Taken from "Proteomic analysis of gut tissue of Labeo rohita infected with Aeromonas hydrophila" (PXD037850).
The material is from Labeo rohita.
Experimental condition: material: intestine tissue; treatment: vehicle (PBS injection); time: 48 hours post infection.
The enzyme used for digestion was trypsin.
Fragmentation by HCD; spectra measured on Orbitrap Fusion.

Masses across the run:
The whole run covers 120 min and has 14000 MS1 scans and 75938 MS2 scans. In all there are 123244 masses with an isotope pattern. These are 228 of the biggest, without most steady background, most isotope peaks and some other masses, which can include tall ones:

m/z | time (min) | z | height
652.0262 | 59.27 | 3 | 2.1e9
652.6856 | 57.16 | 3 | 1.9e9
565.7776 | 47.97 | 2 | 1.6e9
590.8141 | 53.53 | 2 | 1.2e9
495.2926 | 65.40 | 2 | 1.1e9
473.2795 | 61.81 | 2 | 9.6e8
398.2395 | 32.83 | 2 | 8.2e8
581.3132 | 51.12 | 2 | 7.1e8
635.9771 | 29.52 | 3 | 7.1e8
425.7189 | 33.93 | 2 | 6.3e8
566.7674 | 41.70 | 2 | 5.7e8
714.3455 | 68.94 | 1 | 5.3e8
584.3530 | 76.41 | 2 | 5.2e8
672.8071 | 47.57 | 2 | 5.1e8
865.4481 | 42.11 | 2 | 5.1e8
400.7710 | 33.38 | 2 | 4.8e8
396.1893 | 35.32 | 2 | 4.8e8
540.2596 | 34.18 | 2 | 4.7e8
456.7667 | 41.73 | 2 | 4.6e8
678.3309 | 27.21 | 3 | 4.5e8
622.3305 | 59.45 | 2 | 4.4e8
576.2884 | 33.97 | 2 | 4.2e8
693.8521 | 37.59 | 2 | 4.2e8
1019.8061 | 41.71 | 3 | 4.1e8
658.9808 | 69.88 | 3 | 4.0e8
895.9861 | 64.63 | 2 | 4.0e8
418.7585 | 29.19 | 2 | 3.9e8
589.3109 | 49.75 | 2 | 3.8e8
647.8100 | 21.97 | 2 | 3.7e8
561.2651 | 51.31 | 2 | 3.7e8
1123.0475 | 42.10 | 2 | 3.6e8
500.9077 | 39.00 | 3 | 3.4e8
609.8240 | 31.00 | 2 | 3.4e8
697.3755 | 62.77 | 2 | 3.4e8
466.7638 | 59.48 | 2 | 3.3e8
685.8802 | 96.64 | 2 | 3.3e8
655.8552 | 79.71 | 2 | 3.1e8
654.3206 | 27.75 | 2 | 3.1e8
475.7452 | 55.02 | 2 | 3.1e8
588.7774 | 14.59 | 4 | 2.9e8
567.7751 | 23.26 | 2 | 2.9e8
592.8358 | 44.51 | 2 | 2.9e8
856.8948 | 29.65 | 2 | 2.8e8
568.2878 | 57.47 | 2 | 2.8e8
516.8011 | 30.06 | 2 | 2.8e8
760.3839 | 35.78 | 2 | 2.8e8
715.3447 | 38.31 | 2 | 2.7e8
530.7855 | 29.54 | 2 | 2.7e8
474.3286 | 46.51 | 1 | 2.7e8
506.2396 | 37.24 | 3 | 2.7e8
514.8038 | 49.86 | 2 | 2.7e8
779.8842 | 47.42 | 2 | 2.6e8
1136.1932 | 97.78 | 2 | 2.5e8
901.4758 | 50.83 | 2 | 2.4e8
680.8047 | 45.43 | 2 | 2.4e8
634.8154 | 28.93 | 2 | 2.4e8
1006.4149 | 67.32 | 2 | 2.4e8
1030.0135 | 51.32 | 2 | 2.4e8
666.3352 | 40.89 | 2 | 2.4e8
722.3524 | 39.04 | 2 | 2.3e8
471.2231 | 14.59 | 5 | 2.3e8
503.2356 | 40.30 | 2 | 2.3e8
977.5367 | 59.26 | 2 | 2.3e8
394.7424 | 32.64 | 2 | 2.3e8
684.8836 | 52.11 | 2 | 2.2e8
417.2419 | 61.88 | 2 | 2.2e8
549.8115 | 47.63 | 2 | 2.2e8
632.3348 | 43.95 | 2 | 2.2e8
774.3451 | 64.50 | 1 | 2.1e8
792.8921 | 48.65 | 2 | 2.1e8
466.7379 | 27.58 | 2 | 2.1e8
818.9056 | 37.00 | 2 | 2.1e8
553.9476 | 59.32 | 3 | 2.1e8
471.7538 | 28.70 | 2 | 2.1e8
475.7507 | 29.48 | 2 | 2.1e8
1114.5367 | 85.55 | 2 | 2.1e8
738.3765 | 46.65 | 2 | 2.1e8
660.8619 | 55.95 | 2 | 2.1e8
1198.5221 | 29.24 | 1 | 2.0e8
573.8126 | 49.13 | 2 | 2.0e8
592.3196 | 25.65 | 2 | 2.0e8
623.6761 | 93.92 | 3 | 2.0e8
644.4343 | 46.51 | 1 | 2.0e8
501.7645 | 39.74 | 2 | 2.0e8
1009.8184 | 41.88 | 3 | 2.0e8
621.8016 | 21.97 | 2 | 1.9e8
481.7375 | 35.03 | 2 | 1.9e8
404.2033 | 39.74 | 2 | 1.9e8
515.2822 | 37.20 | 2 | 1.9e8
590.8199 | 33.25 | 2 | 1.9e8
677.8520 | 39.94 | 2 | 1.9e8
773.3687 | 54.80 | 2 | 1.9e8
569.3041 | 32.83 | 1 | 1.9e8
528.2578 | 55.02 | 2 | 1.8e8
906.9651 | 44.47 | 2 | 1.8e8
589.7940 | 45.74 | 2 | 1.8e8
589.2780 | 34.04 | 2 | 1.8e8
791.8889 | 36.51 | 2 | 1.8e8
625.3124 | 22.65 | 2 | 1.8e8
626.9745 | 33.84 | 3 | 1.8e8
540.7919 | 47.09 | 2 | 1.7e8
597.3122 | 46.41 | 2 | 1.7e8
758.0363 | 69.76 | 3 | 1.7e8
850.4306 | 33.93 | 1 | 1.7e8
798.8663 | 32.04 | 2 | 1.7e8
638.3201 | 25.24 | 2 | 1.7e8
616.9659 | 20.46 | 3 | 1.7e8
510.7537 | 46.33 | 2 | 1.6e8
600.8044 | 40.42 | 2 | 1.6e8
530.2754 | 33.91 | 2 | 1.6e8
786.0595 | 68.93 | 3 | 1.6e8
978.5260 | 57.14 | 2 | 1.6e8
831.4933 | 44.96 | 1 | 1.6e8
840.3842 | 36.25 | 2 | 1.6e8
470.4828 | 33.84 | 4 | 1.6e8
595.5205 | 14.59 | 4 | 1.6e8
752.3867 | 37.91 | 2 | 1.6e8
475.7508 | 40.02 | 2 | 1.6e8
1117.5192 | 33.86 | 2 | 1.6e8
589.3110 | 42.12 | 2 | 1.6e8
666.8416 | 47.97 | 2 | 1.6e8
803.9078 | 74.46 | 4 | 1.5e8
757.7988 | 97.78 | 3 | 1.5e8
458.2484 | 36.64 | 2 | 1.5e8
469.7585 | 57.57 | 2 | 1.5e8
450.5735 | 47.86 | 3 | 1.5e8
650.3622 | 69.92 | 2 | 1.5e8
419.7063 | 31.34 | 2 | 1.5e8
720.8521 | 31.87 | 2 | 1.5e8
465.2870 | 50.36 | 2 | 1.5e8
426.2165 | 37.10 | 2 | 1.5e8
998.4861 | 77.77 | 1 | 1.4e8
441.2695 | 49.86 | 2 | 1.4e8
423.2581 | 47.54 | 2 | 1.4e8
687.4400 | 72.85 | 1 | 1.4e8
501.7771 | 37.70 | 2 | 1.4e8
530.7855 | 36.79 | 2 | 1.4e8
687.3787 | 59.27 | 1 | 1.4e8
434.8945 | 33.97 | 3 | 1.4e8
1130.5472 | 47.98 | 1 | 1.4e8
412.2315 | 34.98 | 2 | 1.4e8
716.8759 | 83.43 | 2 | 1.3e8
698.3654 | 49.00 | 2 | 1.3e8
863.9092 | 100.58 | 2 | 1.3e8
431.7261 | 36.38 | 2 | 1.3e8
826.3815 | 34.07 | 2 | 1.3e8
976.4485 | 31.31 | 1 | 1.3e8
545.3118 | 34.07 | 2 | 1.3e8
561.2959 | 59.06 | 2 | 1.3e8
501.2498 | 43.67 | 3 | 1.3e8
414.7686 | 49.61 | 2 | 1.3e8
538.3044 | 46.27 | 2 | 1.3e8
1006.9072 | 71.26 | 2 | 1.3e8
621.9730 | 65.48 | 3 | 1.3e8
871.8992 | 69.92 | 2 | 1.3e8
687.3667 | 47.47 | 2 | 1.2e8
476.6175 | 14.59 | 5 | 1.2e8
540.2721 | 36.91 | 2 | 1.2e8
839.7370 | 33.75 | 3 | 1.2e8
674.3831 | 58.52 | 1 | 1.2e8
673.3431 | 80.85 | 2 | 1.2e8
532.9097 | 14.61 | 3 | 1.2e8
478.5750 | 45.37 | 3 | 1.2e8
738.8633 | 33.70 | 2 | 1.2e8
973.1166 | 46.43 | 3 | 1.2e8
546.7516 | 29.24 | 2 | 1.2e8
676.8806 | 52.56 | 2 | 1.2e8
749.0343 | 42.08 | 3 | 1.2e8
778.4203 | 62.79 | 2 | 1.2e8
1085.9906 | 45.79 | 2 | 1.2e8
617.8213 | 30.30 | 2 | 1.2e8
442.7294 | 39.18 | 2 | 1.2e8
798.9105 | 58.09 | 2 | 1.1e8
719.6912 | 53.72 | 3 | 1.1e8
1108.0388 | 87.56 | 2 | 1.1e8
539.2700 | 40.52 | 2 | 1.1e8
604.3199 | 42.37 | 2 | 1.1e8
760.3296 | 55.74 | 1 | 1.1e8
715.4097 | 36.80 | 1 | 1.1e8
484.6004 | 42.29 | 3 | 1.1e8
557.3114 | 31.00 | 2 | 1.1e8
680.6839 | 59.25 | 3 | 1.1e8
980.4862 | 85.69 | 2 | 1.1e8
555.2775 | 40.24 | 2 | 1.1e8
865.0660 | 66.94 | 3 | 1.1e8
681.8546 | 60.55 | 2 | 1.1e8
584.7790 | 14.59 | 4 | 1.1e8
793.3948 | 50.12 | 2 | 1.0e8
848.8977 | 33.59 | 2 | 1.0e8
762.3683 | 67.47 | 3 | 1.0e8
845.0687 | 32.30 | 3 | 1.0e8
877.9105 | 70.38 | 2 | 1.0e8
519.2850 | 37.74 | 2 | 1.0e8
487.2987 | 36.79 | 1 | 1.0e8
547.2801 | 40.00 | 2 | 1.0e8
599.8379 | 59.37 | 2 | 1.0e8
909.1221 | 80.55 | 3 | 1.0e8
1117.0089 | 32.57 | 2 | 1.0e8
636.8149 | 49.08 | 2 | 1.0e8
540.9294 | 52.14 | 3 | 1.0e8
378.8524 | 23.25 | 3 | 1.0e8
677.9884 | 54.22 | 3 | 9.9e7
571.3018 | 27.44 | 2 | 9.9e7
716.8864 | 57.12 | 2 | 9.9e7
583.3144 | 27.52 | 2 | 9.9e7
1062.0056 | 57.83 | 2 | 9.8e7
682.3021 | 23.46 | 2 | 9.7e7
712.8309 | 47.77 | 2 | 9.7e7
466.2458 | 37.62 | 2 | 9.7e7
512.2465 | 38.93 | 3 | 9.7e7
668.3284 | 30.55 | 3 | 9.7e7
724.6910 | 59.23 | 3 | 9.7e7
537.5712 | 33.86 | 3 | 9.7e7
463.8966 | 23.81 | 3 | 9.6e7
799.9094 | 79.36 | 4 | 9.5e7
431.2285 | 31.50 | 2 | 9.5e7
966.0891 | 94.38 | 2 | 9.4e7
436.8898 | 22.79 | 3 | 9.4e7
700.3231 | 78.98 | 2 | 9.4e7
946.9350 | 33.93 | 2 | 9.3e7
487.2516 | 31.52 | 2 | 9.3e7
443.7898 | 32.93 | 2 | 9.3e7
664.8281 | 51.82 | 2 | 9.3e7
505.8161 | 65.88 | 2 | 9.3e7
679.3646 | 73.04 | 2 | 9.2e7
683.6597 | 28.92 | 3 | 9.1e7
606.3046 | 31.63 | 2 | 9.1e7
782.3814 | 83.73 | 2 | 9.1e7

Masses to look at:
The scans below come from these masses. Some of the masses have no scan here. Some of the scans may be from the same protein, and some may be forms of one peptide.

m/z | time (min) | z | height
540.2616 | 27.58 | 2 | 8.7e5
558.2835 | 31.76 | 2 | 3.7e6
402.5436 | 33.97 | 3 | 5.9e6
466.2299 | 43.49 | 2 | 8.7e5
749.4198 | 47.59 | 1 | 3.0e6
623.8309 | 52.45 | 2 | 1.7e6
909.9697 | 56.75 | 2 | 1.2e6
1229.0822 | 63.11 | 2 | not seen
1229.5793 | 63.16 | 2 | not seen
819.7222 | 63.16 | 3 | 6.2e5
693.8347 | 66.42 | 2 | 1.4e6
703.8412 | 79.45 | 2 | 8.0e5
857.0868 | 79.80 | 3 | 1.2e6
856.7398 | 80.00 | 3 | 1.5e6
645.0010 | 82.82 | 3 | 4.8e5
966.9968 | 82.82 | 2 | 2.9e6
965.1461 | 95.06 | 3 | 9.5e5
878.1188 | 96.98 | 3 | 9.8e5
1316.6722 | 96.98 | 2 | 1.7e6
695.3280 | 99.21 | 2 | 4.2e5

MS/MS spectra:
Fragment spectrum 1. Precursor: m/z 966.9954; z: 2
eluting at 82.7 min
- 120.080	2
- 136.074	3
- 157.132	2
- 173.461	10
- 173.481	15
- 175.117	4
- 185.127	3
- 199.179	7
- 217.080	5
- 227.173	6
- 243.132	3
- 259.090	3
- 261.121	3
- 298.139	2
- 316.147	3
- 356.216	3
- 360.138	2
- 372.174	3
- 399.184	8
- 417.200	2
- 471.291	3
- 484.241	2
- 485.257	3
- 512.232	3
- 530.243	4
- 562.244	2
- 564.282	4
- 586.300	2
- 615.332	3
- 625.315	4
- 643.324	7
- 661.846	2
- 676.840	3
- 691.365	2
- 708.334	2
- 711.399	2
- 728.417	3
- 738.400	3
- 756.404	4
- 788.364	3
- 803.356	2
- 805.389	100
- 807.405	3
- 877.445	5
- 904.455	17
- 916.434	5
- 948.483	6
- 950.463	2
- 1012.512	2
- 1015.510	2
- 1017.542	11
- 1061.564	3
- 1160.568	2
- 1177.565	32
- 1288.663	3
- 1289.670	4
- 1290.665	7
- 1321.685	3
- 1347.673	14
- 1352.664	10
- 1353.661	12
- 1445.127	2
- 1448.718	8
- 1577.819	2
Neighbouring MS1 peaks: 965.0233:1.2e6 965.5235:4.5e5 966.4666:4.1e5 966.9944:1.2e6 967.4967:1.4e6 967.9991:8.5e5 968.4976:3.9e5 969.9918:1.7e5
Candidates:
#1 LLEETGIC[+57.0215]LVPGSGFGQR [very strong, 99%]
Peak labels:
- F immonium, 120.08
- y1+, 175.12
- a2+, 199.18
- b2+, 227.17
- internal-LE, 243.13
- internal-EE, 259.09
- b3+, 356.22
- internal-EET, 360.14
- internal-LEE, 372.17
- b4+, 485.26
- y5+, 564.28
- b5+, 586.30
- a6+, 615.33
- b6-H2O+, 625.32
- b6+, 643.32
- y7+, 708.33
- a7+, 728.42
- b7-H2O+, 738.40
- b7+, 756.40
- y8-NH3+, 788.36
- y8+, 805.39
- y9+, 904.46
- b8+, 916.43
- y10+, 1017.54
- y11+, 1177.57
- y12+, 1290.67
- y13+, 1347.67
- y14+, 1448.72

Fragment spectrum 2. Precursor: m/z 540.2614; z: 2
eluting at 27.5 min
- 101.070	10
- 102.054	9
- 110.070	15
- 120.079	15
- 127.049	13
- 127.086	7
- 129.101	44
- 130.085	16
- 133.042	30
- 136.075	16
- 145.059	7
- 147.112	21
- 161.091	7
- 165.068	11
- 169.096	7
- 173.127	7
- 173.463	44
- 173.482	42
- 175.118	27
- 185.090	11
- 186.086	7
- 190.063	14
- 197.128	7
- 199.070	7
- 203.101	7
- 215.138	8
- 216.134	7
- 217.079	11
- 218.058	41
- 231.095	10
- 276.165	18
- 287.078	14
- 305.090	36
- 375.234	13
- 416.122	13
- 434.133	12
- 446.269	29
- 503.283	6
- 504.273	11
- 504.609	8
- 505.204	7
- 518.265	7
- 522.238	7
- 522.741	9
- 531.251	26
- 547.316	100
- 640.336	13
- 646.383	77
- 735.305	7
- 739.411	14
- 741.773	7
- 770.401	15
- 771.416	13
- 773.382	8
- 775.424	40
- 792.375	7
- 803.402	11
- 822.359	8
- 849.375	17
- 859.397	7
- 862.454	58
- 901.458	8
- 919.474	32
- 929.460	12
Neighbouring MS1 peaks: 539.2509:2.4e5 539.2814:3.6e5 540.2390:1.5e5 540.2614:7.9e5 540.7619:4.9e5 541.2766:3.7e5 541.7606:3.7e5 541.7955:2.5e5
Candidates:
#1 C[+57.0215]GSEVTAVTR [very strong, 99%]
Peak labels:
- E immonium, 102.05
- internal-GS-H2O, 127.05
- a1+, 133.04
- internal-GS, 145.06
- y1+, 175.12
- a2+, 190.06
- internal-SE-H2O, 199.07
- internal-SE, 217.08
- b2+, 218.06
- y2+, 276.17
- b3-H2O+, 287.08
- b3+, 305.09
- y3+, 375.23
- b4-H2O+, 416.12
- b4+, 434.13
- y4+, 446.27
- parent-H2O++, 531.25
- y5+, 547.32
- y6+, 646.38
- y7+, 775.42
- y8+, 862.45
- y9+, 919.47

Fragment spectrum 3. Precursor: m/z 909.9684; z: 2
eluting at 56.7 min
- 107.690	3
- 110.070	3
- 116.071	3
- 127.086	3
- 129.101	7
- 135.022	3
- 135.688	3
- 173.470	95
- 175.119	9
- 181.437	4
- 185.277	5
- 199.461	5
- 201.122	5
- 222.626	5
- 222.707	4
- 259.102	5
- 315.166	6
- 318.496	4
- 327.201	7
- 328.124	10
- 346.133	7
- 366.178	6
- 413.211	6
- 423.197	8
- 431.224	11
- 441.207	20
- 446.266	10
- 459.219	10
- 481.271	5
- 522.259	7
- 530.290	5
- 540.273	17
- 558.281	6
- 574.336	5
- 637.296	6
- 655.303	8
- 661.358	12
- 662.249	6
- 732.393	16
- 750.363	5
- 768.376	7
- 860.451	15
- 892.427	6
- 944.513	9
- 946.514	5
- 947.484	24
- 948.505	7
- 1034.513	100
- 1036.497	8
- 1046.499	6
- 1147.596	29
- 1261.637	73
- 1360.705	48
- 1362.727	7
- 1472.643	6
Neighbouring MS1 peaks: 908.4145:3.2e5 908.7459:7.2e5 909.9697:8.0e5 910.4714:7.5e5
Candidates:
#1 GSGGSIVNISSQASQSALR [very strong, 99%]
Peak labels:
- y1+, 175.12
- internal-SI, 201.12
- b4+, 259.10
- internal-NIS, 315.17
- internal-IVN, 327.20
- b5-H2O+, 328.12
- b5+, 346.13
- a6+, 431.22
- b6-H2O+, 441.21
- y4+, 446.27
- b6+, 459.22
- a7+, 530.29
- b7-H2O+, 540.27
- b7+, 558.28
- b8-NH3+, 655.30
- y6+, 661.36
- y7+, 732.39
- b9-NH3+, 768.38
- y8+, 860.45
- y9+, 947.48
- y10+, 1034.51
- y11+, 1147.60
- y12+, 1261.64
- y13+, 1360.71

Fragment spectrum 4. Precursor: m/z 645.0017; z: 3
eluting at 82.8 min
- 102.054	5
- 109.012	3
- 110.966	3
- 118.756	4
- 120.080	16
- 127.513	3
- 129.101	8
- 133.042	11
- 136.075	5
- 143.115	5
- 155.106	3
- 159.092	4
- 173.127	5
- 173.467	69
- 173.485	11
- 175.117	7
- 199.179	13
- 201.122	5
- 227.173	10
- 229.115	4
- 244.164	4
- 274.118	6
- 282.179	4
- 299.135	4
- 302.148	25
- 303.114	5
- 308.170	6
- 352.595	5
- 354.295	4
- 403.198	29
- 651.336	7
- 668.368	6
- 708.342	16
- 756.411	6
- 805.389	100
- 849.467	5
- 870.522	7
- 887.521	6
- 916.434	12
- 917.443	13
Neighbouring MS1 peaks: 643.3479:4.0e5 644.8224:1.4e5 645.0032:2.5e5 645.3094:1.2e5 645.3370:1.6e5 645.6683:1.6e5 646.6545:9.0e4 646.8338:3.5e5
The same neutral mass as scan 1, in a different charge state and at about the same time. Recurring here: that scan's b2+, b7+, b8+, y1+, y7+ and y8+.
Candidates:
#1 LLEETGIC[+57.0215]LVPGSGFGQR [strong, 90%]
Peak labels:
- E immonium, 102.05
- F immonium, 120.08
- C(cam) immonium, 133.04
- y1+, 175.12
- a2+, 199.18
- b2+, 227.17
- internal-IC[+57.0215], 274.12
- internal-PGSG, 299.14
- y8++, 403.20
- y7+, 708.34
- b7+, 756.41
- y8+, 805.39
- b8+, 916.43
- b8+ isotope, 917.44

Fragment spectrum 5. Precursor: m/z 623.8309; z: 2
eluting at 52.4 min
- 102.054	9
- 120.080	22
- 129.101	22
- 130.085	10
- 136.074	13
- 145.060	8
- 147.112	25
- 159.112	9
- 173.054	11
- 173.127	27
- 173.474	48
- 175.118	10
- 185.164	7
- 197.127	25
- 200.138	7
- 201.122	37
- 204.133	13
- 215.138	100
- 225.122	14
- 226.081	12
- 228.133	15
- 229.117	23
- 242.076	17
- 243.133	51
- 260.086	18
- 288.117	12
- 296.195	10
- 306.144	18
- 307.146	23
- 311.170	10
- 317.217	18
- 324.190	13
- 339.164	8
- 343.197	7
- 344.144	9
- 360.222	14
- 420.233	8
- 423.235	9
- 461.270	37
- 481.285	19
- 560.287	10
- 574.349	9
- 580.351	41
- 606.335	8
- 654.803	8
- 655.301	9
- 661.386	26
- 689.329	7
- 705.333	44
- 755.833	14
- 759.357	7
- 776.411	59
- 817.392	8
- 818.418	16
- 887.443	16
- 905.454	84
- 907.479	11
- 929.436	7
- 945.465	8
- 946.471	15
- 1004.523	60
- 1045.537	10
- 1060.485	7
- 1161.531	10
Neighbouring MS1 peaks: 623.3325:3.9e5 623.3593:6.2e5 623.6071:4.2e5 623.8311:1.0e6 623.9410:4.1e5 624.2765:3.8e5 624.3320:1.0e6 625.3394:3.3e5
Candidates:
#1 ELVEDSITNVK [very strong, 99%]
Peak labels:
- a1+, 102.05
- y1-H2O+, 129.10
- y1-NH3+, 130.09
- y1+, 147.11
- internal-SI-CO, 173.13
- internal-SI, 201.12
- a2+, 215.14
- b2-H2O+, 225.12
- internal-VE, 229.12
- b2+, 243.13
- b3-H2O+, 324.19
- y3-NH3+, 343.20
- internal-VED, 344.14
- y3+, 360.22
- y4+, 461.27
- y5+, 574.35
- y6+, 661.39
- y7+, 776.41
- y8+, 905.45
- y9+, 1004.52

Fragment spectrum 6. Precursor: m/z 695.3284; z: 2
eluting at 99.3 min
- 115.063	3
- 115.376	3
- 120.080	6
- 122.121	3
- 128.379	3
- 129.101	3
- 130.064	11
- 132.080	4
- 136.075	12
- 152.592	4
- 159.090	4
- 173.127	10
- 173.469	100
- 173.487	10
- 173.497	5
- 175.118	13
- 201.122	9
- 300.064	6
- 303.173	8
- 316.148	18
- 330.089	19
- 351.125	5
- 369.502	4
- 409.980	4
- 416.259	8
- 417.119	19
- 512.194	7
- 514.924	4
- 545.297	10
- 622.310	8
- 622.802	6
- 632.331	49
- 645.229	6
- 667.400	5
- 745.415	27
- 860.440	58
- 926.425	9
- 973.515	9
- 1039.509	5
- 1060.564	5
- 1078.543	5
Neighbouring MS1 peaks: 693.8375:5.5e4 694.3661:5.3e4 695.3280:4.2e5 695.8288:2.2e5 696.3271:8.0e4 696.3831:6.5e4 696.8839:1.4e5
Candidates:
#1 C[+39.9949]WSLDISELQR [moderate, 75%]
Peak labels:
- W immonium, 159.09
- internal-SL-CO, 173.13
- y1+, 175.12
- internal-SL, 201.12
- y2+, 303.17
- internal-SLD, 316.15
- b2+, 330.09
- y3+, 416.26
- b3+, 417.12
- b4-H2O+, 512.19
- y4+, 545.30
- y5+, 632.33
- b5+, 645.23
- y6+, 745.42
- y7+, 860.44
- y8+, 973.52
- y9+, 1060.56

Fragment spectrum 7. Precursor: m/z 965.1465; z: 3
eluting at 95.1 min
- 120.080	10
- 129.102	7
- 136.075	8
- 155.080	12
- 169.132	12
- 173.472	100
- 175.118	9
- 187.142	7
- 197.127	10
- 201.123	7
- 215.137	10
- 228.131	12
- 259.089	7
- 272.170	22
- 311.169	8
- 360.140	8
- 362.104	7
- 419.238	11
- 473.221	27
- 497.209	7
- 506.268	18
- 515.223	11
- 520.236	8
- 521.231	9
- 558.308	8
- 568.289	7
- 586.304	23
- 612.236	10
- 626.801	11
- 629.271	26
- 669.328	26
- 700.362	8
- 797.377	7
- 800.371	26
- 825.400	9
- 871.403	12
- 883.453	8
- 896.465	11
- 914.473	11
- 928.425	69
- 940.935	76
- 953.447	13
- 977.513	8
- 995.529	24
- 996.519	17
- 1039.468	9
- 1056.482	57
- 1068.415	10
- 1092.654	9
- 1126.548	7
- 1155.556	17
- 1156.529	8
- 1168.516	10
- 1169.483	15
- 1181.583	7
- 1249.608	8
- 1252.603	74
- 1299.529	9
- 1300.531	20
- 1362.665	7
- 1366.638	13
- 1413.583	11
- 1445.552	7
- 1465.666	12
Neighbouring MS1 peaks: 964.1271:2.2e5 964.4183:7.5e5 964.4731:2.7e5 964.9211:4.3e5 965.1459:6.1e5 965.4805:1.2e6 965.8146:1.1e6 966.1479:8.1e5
Candidates:
#1 LTEEILNTVPGISC[+57.0215]NPVQGAMYSFPR [very strong, 99%]
Peak labels:
- F immonium, 120.08
- Y immonium, 136.08
- internal-PG, 155.08
- y1+, 175.12
- a2+, 187.14
- b2-H2O+, 197.13
- internal-TV, 201.12
- b2+, 215.14
- internal-LN, 228.13
- internal-EE, 259.09
- y2+, 272.17
- internal-NPV, 311.17
- y3+, 419.24
- b4+, 473.22
- y4+, 506.27
- internal-PGISC[+57.0215], 515.22
- y9-NH3++, 520.24
- a5+, 558.31
- b5-H2O+, 568.29
- b5+, 586.30
- y11++, 626.80
- y5+, 669.33
- y6+, 800.37
- y7+, 871.40
- b8-H2O+, 896.47
- b8+, 914.47
- y8+, 928.43
- y17++, 940.94
- b9-H2O+, 995.53
- b9-NH3+, 996.52
- y9-NH3+, 1039.47
- y9+, 1056.48
- y10+, 1155.56
- y11+, 1252.60
- y12+, 1366.64

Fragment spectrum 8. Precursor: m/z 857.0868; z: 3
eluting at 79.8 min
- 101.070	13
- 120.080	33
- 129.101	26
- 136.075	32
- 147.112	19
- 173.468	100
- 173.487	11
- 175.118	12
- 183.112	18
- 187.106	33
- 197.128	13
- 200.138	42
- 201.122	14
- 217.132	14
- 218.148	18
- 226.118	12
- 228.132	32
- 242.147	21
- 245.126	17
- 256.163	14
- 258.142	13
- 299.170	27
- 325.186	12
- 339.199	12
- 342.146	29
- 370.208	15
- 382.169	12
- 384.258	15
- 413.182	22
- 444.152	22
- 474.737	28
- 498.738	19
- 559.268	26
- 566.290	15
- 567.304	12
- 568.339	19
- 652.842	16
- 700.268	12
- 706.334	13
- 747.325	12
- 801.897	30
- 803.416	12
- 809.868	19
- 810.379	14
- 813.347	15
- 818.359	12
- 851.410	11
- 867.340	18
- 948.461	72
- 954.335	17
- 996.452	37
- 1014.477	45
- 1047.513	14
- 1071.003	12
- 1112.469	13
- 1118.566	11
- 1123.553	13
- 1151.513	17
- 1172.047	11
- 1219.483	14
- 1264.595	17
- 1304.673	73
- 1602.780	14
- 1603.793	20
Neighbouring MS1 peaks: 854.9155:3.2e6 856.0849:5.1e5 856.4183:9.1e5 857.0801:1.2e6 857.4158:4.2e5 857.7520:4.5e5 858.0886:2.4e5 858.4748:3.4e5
Candidates:
#1 QVMALC[+57.0215]TYPQLLDDSKFPEDAK [strong, 90%]
Peak labels:
- a1+, 101.07
- F immonium, 120.08
- y1-H2O+, 129.10
- Y immonium, 136.08
- y1+, 147.11
- a2+, 200.14
- y2-NH3+, 201.12
- y2+, 218.15
- b2+, 228.13
- internal-PQL, 339.20
- b3-NH3+, 342.15
- b4-NH3+, 413.18
- y5+, 559.27
- y6+, 706.33
- y14++, 801.90
- y10+, 1151.51
- y11+, 1264.60
- y14+, 1602.78
- y14+ isotope, 1603.79

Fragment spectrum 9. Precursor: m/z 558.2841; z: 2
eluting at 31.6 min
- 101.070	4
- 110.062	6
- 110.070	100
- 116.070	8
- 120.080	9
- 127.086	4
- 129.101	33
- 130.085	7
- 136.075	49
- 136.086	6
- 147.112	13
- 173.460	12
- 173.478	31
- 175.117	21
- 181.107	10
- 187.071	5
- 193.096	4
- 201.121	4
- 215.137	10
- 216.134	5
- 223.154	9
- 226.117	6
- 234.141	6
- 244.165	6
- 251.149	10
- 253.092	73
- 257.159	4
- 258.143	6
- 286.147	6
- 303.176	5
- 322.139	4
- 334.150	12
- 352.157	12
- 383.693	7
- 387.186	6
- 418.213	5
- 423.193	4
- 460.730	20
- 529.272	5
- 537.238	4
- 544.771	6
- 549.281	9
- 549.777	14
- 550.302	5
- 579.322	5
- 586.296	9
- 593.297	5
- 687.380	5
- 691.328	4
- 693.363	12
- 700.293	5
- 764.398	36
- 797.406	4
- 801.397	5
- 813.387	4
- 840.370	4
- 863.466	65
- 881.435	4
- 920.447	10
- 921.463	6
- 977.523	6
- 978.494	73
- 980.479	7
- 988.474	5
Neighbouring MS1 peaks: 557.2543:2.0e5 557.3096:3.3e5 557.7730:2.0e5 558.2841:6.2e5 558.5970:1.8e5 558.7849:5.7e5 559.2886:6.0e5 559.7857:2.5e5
Candidates:
#1 HDVANYIQR [very strong, 99%]
Peak labels:
- Q immonium, 101.07
- H immonium, 110.07
- Y immonium, 136.08
- y1+, 175.12
- b2+, 253.09
- y2-NH3+, 286.15
- y2+, 303.18
- b3-H2O+, 334.15
- b3+, 352.16
- b4+, 423.19
- b5+, 537.24
- y4+, 579.32
- y5+, 693.36
- b6+, 700.29
- y6+, 764.40
- b7+, 813.39
- y7+, 863.47
- y8+, 978.49

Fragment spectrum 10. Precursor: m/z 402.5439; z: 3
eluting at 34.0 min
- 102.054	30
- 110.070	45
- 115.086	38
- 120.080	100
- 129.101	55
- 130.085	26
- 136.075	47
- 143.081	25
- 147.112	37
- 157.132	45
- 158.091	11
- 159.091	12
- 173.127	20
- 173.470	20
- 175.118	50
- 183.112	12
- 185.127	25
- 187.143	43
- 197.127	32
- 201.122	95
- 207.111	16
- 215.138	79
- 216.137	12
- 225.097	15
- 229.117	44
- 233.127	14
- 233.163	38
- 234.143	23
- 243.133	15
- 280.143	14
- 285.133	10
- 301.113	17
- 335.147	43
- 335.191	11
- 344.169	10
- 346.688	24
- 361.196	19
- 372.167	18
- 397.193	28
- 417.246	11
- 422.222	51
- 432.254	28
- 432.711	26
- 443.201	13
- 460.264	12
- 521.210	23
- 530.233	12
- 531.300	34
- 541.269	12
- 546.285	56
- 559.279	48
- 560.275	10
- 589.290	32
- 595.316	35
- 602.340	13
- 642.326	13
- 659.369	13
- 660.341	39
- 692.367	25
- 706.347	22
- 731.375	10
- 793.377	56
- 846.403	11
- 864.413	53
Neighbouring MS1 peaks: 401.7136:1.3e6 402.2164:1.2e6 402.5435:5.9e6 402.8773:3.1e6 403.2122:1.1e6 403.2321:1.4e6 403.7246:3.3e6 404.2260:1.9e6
Candidates:
#1 VELASFHSTSK [very strong, 99%]
Peak labels:
- E immonium, 102.05
- H immonium, 110.07
- F immonium, 120.08
- y1-H2O+, 129.10
- y1-NH3+, 130.09
- y1+, 147.11
- a2+, 201.12
- b2+, 229.12
- y2+, 234.14
- y5++, 280.14
- y3+, 335.19
- y7++, 397.19
- y4+, 422.22
- y8++, 432.71
- internal-ASFH, 443.20
- y5-H2O+, 541.27
- y5+, 559.28
- y6+, 706.35
- y7+, 793.38
- y8-H2O+, 846.40
- y8+, 864.41

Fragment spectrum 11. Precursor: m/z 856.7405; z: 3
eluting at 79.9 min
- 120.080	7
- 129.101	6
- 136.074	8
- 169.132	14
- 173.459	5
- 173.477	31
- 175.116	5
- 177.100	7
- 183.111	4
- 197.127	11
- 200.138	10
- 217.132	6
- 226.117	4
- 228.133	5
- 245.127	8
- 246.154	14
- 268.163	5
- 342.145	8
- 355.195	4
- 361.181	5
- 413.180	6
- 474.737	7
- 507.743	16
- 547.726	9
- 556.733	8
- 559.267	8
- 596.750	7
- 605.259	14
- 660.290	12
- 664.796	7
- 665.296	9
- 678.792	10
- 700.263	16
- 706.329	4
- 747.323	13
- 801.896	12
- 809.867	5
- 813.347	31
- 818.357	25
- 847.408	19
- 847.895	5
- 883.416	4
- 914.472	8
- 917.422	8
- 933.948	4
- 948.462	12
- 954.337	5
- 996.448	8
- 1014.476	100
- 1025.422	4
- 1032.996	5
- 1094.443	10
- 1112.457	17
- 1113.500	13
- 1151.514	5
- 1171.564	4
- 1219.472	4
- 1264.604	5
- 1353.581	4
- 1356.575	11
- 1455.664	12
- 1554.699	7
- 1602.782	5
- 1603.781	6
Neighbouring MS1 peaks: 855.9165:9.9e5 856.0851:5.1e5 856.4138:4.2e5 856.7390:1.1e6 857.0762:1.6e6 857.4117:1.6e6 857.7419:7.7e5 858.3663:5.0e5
Compared with scan 8, the neutral mass is about 1.04 Da lighter. Recurring here: scan 8's y5+, y6+, y10+, y11+, y14+ and y14++.
Candidates:
#1 [-17.0265]-QVM[+15.9949]ALC[+57.0215]TYPQLLDDSKFPEDAK [moderate, 80%]
Peak labels:
- F immonium, 120.08
- y1-H2O+, 129.10
- Y immonium, 136.07
- a2+, 183.11
- y2-H2O+, 200.14
- y5+, 559.27
- y6+, 706.33
- y14++, 801.90
- y15++, 883.42
- y16++, 933.95
- b17-H2O++, 996.45
- y10+, 1151.51
- y11+, 1264.60
- y14+, 1602.78
- y14+ isotope, 1603.78

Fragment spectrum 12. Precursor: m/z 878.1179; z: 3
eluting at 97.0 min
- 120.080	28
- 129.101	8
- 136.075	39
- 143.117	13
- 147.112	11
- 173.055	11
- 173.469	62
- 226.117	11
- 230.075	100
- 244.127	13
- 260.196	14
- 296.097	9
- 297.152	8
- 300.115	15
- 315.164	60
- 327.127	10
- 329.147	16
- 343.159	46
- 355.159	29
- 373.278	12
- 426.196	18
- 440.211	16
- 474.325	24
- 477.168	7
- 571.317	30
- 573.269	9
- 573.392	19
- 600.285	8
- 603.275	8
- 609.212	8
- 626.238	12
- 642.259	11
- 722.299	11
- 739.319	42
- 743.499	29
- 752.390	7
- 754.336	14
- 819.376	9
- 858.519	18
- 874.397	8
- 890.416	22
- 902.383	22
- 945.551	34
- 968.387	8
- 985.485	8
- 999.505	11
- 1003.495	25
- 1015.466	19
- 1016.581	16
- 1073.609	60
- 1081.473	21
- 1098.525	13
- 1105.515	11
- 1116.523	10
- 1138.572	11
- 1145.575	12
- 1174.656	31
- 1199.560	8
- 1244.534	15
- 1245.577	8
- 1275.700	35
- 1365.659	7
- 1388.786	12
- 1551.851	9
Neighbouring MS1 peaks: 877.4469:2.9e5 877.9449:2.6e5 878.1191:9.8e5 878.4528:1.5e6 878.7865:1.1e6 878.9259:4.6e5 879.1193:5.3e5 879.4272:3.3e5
Candidates:
#1 DGGIPSDPDNIYLTTGASDGIVTILK [very strong, 99%]
Peak labels:
- y1-H2O+, 129.10
- Y immonium, 136.08
- y1+, 147.11
- b2+, 173.06
- b3+, 230.08
- y2+, 260.20
- internal-PSD, 300.12
- a4+, 315.16
- internal-PDN, 327.13
- b4+, 343.16
- y3+, 373.28
- b5+, 440.21
- y4+, 474.33
- y5+, 573.39
- internal-PDNIY, 603.28
- internal-PSDPDN, 626.24
- b8+, 739.32
- y7+, 743.50
- y8+, 858.52
- y9+, 945.55
- b10+, 968.39
- y10+, 1016.58
- y11+, 1073.61
- b11+, 1081.47
- y22++, 1145.58
- y12+, 1174.66
- b12+, 1244.53
- y13+, 1275.70
- y14+, 1388.79
- y15+, 1551.85

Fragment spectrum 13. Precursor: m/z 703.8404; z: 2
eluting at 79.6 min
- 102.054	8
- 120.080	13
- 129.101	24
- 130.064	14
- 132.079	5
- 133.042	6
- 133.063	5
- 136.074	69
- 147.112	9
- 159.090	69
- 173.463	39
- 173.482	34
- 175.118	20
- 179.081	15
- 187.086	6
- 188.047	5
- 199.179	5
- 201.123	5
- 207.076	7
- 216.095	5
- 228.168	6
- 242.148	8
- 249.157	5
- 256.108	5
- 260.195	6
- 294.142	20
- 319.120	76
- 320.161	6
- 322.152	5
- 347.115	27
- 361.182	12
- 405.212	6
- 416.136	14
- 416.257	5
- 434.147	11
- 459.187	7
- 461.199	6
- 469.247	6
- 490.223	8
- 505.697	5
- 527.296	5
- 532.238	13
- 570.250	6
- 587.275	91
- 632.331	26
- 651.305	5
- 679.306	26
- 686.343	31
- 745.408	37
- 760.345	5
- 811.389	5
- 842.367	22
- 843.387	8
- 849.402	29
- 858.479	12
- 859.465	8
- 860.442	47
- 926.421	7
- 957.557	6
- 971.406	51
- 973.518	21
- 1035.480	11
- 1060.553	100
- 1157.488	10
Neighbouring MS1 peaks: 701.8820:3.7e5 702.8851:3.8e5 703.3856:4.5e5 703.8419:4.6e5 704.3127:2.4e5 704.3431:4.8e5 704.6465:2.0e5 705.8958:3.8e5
Candidates:
#1 C[+57.0215]WSLDISELQR [very strong, 99%]
Peak labels:
- E immonium, 102.05
- a1+, 133.04
- W immonium, 159.09
- y1+, 175.12
- a2+, 319.12
- b2+, 347.12
- b3-H2O+, 416.14
- y3+, 416.26
- b3+, 434.15
- y4-H2O+, 527.30
- y5+, 632.33
- y6+, 745.41
- y7+, 860.44
- y8+, 973.52
- y9+, 1060.55

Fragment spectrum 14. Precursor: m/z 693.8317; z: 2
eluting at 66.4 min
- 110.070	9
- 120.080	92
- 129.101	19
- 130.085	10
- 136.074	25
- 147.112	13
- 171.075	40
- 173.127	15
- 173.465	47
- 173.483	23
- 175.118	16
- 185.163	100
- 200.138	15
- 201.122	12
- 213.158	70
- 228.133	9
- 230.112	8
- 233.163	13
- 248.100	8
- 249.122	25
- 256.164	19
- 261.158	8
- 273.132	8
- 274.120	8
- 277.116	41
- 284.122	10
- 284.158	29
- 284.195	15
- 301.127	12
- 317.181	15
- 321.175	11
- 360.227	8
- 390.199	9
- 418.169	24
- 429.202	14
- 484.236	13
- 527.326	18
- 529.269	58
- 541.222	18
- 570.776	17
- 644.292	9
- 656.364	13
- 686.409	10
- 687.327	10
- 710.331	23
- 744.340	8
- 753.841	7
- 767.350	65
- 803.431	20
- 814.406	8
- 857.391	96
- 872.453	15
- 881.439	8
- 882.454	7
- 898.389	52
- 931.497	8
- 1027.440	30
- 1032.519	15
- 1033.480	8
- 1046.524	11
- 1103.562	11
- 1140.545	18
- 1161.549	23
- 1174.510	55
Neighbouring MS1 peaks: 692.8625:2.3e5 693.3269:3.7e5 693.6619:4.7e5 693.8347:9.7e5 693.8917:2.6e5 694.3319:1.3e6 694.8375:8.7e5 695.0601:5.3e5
Candidates:
#1 VLFEMGPEYSSK [very strong, 99%]
Peak labels:
- F immonium, 120.08
- y1-H2O+, 129.10
- y1-NH3+, 130.09
- Y immonium, 136.07
- y1+, 147.11
- a2+, 185.16
- b2+, 213.16
- internal-GPE, 284.12
- y3+, 321.18
- b3+, 360.23
- internal-LFE, 390.20
- y4+, 484.24
- y11++, 644.29
- y6+, 710.33
- y7+, 767.35
- y8+, 898.39
- y9+, 1027.44
- y10+, 1174.51

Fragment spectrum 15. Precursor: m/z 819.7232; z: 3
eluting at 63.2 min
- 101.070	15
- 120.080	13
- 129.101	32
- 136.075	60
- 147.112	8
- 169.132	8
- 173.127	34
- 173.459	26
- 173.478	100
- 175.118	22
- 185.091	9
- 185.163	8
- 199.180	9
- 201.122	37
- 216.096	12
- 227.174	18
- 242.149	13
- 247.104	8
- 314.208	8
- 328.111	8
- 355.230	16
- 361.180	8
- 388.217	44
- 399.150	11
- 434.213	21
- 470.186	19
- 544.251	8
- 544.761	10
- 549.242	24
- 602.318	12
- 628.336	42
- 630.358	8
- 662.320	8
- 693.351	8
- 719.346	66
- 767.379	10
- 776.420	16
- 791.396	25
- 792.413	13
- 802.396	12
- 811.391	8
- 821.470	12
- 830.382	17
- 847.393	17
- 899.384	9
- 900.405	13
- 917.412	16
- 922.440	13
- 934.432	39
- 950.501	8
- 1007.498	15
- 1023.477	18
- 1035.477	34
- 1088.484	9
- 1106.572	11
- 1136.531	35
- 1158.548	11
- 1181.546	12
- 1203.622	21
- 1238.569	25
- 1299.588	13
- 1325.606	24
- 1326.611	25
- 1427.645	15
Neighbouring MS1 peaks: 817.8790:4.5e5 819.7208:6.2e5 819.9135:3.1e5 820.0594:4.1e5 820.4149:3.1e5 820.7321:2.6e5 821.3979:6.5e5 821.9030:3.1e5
Candidates:
#1 ILQSC[+57.0215]GGNSIGAYTTSQGIDC[+57.0215]VR [very strong, 99%]
Peak labels:
- Q immonium, 101.07
- Y immonium, 136.08
- y1+, 175.12
- a2+, 199.18
- b2+, 227.17
- internal-IGA, 242.15
- b3+, 355.23
- y3+, 434.21
- y4+, 549.24
- y5+, 662.32
- y6+, 719.35
- b8+, 830.38
- y7+, 847.39
- b9-H2O+, 899.38
- b9+, 917.41
- y8+, 934.43
- y9+, 1035.48
- y10+, 1136.53
- b12+, 1158.55
- y11+, 1299.59
- y13+, 1427.65

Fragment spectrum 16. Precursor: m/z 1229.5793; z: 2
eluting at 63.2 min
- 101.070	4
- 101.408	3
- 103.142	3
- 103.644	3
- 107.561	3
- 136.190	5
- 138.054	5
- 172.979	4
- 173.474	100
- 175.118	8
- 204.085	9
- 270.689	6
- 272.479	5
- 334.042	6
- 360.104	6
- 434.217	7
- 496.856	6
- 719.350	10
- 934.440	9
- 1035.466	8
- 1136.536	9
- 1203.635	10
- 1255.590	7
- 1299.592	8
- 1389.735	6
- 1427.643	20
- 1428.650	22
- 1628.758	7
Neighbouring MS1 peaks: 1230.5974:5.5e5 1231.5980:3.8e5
Candidates:
#1 ILQSC[+57.0215]GGNSIGAYTTSQGIDC[+57.0215]VR isolated at M+1 [strong, 90%]
Peak labels:
- Q immonium, 101.07
- y1+, 175.12
- y3+, 434.22
- y6+, 719.35
- y8+, 934.44
- y10+, 1136.54
- y11+, 1299.59
- y13+, 1427.64
- y13+ isotope, 1428.65

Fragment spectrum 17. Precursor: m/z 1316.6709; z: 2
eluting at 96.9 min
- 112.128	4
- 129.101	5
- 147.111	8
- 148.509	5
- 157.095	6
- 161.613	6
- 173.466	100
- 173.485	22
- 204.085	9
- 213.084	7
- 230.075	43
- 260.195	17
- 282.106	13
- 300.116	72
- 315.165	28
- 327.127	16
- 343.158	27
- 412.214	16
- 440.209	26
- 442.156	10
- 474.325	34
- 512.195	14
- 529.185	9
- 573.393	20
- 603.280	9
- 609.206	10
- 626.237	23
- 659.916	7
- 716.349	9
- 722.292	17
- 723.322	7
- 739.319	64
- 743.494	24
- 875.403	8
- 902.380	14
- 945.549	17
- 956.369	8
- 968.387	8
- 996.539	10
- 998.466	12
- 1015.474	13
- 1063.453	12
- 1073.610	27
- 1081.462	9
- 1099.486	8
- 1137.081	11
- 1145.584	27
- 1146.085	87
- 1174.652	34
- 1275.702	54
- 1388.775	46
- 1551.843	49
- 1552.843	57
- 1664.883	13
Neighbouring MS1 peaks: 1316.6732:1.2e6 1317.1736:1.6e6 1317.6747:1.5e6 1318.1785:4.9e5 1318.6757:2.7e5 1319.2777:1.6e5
The same neutral mass as scan 12, in a different charge state and at about the same time. Recurring here: that scan's y7+, y9+, y11+, y12+, y13+, y14+, y15+ and y22++.
Candidates:
#1 DGGIPSDPDNIYLTTGASDGIVTILK [very strong, 99%]
Peak labels:
- y1-H2O+, 129.10
- y1+, 147.11
- internal-DP, 213.08
- b3+, 230.08
- y2+, 260.20
- internal-PSD-H2O, 282.11
- internal-PSD, 300.12
- a4+, 315.17
- internal-PDN, 327.13
- b4+, 343.16
- a5+, 412.21
- b5+, 440.21
- y4+, 474.33
- internal-PSDPD, 512.20
- y5+, 573.39
- internal-PSDPDN, 626.24
- b8+, 739.32
- y7+, 743.49
- y9+, 945.55
- b10+, 968.39
- b11-H2O+, 1063.45
- y11+, 1073.61
- b11+, 1081.46
- y22-NH3++, 1137.08
- y22++, 1145.58
- y12+, 1174.65
- y13+, 1275.70
- y14+, 1388.78
- y15+, 1551.84
- y15+ isotope, 1552.84

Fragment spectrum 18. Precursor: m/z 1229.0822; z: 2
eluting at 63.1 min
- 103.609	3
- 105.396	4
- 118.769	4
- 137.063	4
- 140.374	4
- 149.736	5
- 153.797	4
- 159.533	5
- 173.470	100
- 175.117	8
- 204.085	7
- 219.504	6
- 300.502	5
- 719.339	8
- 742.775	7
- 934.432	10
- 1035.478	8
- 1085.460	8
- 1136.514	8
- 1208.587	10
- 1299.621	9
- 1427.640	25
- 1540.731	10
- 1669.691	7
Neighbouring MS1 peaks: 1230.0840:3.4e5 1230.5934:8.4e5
Same neutral mass as scan 15, at another charge and at about the same time. Recurring here: that scan's y1+, y6+, y8+, y9+, y10+ and y13+.
Candidates:
#1 ILQSC[+57.0215]GGNSIGAYTTSQGIDC[+57.0215]VR [strong, 90%]
Peak labels:
- y1+, 175.12
- y6+, 719.34
- y8+, 934.43
- y9+, 1035.48
- y10+, 1136.51
- y13+, 1427.64
- y14+, 1540.73

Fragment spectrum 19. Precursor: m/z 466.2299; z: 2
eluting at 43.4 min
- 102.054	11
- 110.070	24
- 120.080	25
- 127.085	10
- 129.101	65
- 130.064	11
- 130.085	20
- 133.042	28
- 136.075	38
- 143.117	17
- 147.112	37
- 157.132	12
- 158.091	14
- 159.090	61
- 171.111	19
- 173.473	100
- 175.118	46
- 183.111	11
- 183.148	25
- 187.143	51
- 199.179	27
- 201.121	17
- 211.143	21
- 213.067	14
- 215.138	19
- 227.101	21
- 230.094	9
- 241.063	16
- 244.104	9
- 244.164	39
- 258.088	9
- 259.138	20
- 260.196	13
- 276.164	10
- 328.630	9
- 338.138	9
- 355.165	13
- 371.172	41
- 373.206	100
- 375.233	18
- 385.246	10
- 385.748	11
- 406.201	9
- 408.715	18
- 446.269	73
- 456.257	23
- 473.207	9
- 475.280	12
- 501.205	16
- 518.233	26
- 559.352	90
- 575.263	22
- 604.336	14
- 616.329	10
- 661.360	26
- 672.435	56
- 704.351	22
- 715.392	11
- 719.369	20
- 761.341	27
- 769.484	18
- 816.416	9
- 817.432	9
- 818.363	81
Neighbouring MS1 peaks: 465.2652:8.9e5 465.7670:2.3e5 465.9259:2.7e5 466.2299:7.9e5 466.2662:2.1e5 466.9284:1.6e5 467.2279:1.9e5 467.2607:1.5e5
Candidates:
#1 IGWSDPEK [very strong, 98%]
Peak labels:
- E immonium, 102.05
- y1-H2O+, 129.10
- y1-NH3+, 130.09
- a2+, 143.12
- y1+, 147.11
- W immonium, 159.09
- b2+, 171.11
- y3+, 373.21
- y5+, 575.26
- y6+, 761.34
- y7+, 818.36

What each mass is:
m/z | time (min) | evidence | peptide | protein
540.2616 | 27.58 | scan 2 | C[+57.0215]GSEVTAVTR | L-xylulose reductase (A0A498NAW3)
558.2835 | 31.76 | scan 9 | HDVANYIQR | alanine transaminase (A0A498NUV8)
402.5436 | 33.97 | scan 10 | VELASFHSTSK | alanine transaminase (A0A498NUV8)
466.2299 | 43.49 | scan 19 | IGWSDPEK | L-xylulose reductase (A0A498NAW3)
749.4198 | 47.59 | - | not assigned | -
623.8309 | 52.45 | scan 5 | ELVEDSITNVK | Protein-L-isoaspartate O-methyltransferase (A0A498MN94)
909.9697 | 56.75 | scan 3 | GSGGSIVNISSQASQSALR | L-xylulose reductase (A0A498NAW3)
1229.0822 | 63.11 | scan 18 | ILQSC[+57.0215]GGNSIGAYTTSQGIDC[+57.0215]VR | alanine transaminase (A0A498NUV8)
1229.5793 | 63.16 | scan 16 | ILQSC[+57.0215]GGNSIGAYTTSQGIDC[+57.0215]VR isolated at M+1 | alanine transaminase (A0A498NUV8)
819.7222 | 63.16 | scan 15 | ILQSC[+57.0215]GGNSIGAYTTSQGIDC[+57.0215]VR | alanine transaminase (A0A498NUV8)
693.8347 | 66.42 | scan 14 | VLFEMGPEYSSK | alanine transaminase (A0A498NUV8)
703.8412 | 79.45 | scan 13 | C[+57.0215]WSLDISELQR | alanine transaminase (A0A498NUV8)
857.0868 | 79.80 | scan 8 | QVMALC[+57.0215]TYPQLLDDSKFPEDAK | alanine transaminase (A0A498NUV8)
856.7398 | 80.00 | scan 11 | [-17.0265]-QVM[+15.9949]ALC[+57.0215]TYPQLLDDSKFPEDAK (uncertain) | alanine transaminase (A0A498NUV8), if the peptide is right
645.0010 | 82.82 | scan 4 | LLEETGIC[+57.0215]LVPGSGFGQR | alanine transaminase (A0A498NUV8)
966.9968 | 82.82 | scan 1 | LLEETGIC[+57.0215]LVPGSGFGQR | alanine transaminase (A0A498NUV8)
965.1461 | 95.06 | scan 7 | LTEEILNTVPGISC[+57.0215]NPVQGAMYSFPR | alanine transaminase (A0A498NUV8)
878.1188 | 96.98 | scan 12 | DGGIPSDPDNIYLTTGASDGIVTILK | alanine transaminase (A0A498NUV8)
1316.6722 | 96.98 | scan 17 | DGGIPSDPDNIYLTTGASDGIVTILK | alanine transaminase (A0A498NUV8)
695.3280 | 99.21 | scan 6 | C[+39.9949]WSLDISELQR (uncertain) | alanine transaminase (A0A498NUV8), if the peptide is right

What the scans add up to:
- Scans 1, 4, 7, 8, 9, 10, 12, 13, 14, 15, 16, 17 and 18: 9 peptides of alanine transaminase (ROHU_014324, A0A498NUV8). These scans cover residues 77-98, 104-135, 137-162, 206-216, 285-307, 385-410 and 436-453 of its 461 residues. Scans 6 and 11 may belong here too.
- Scans 2, 3 and 19: 3 peptides of L-xylulose reductase (ROHU_005776, A0A498NAW3). These scans cover residues 30-39, 132-150 and 195-202 of its 250 residues.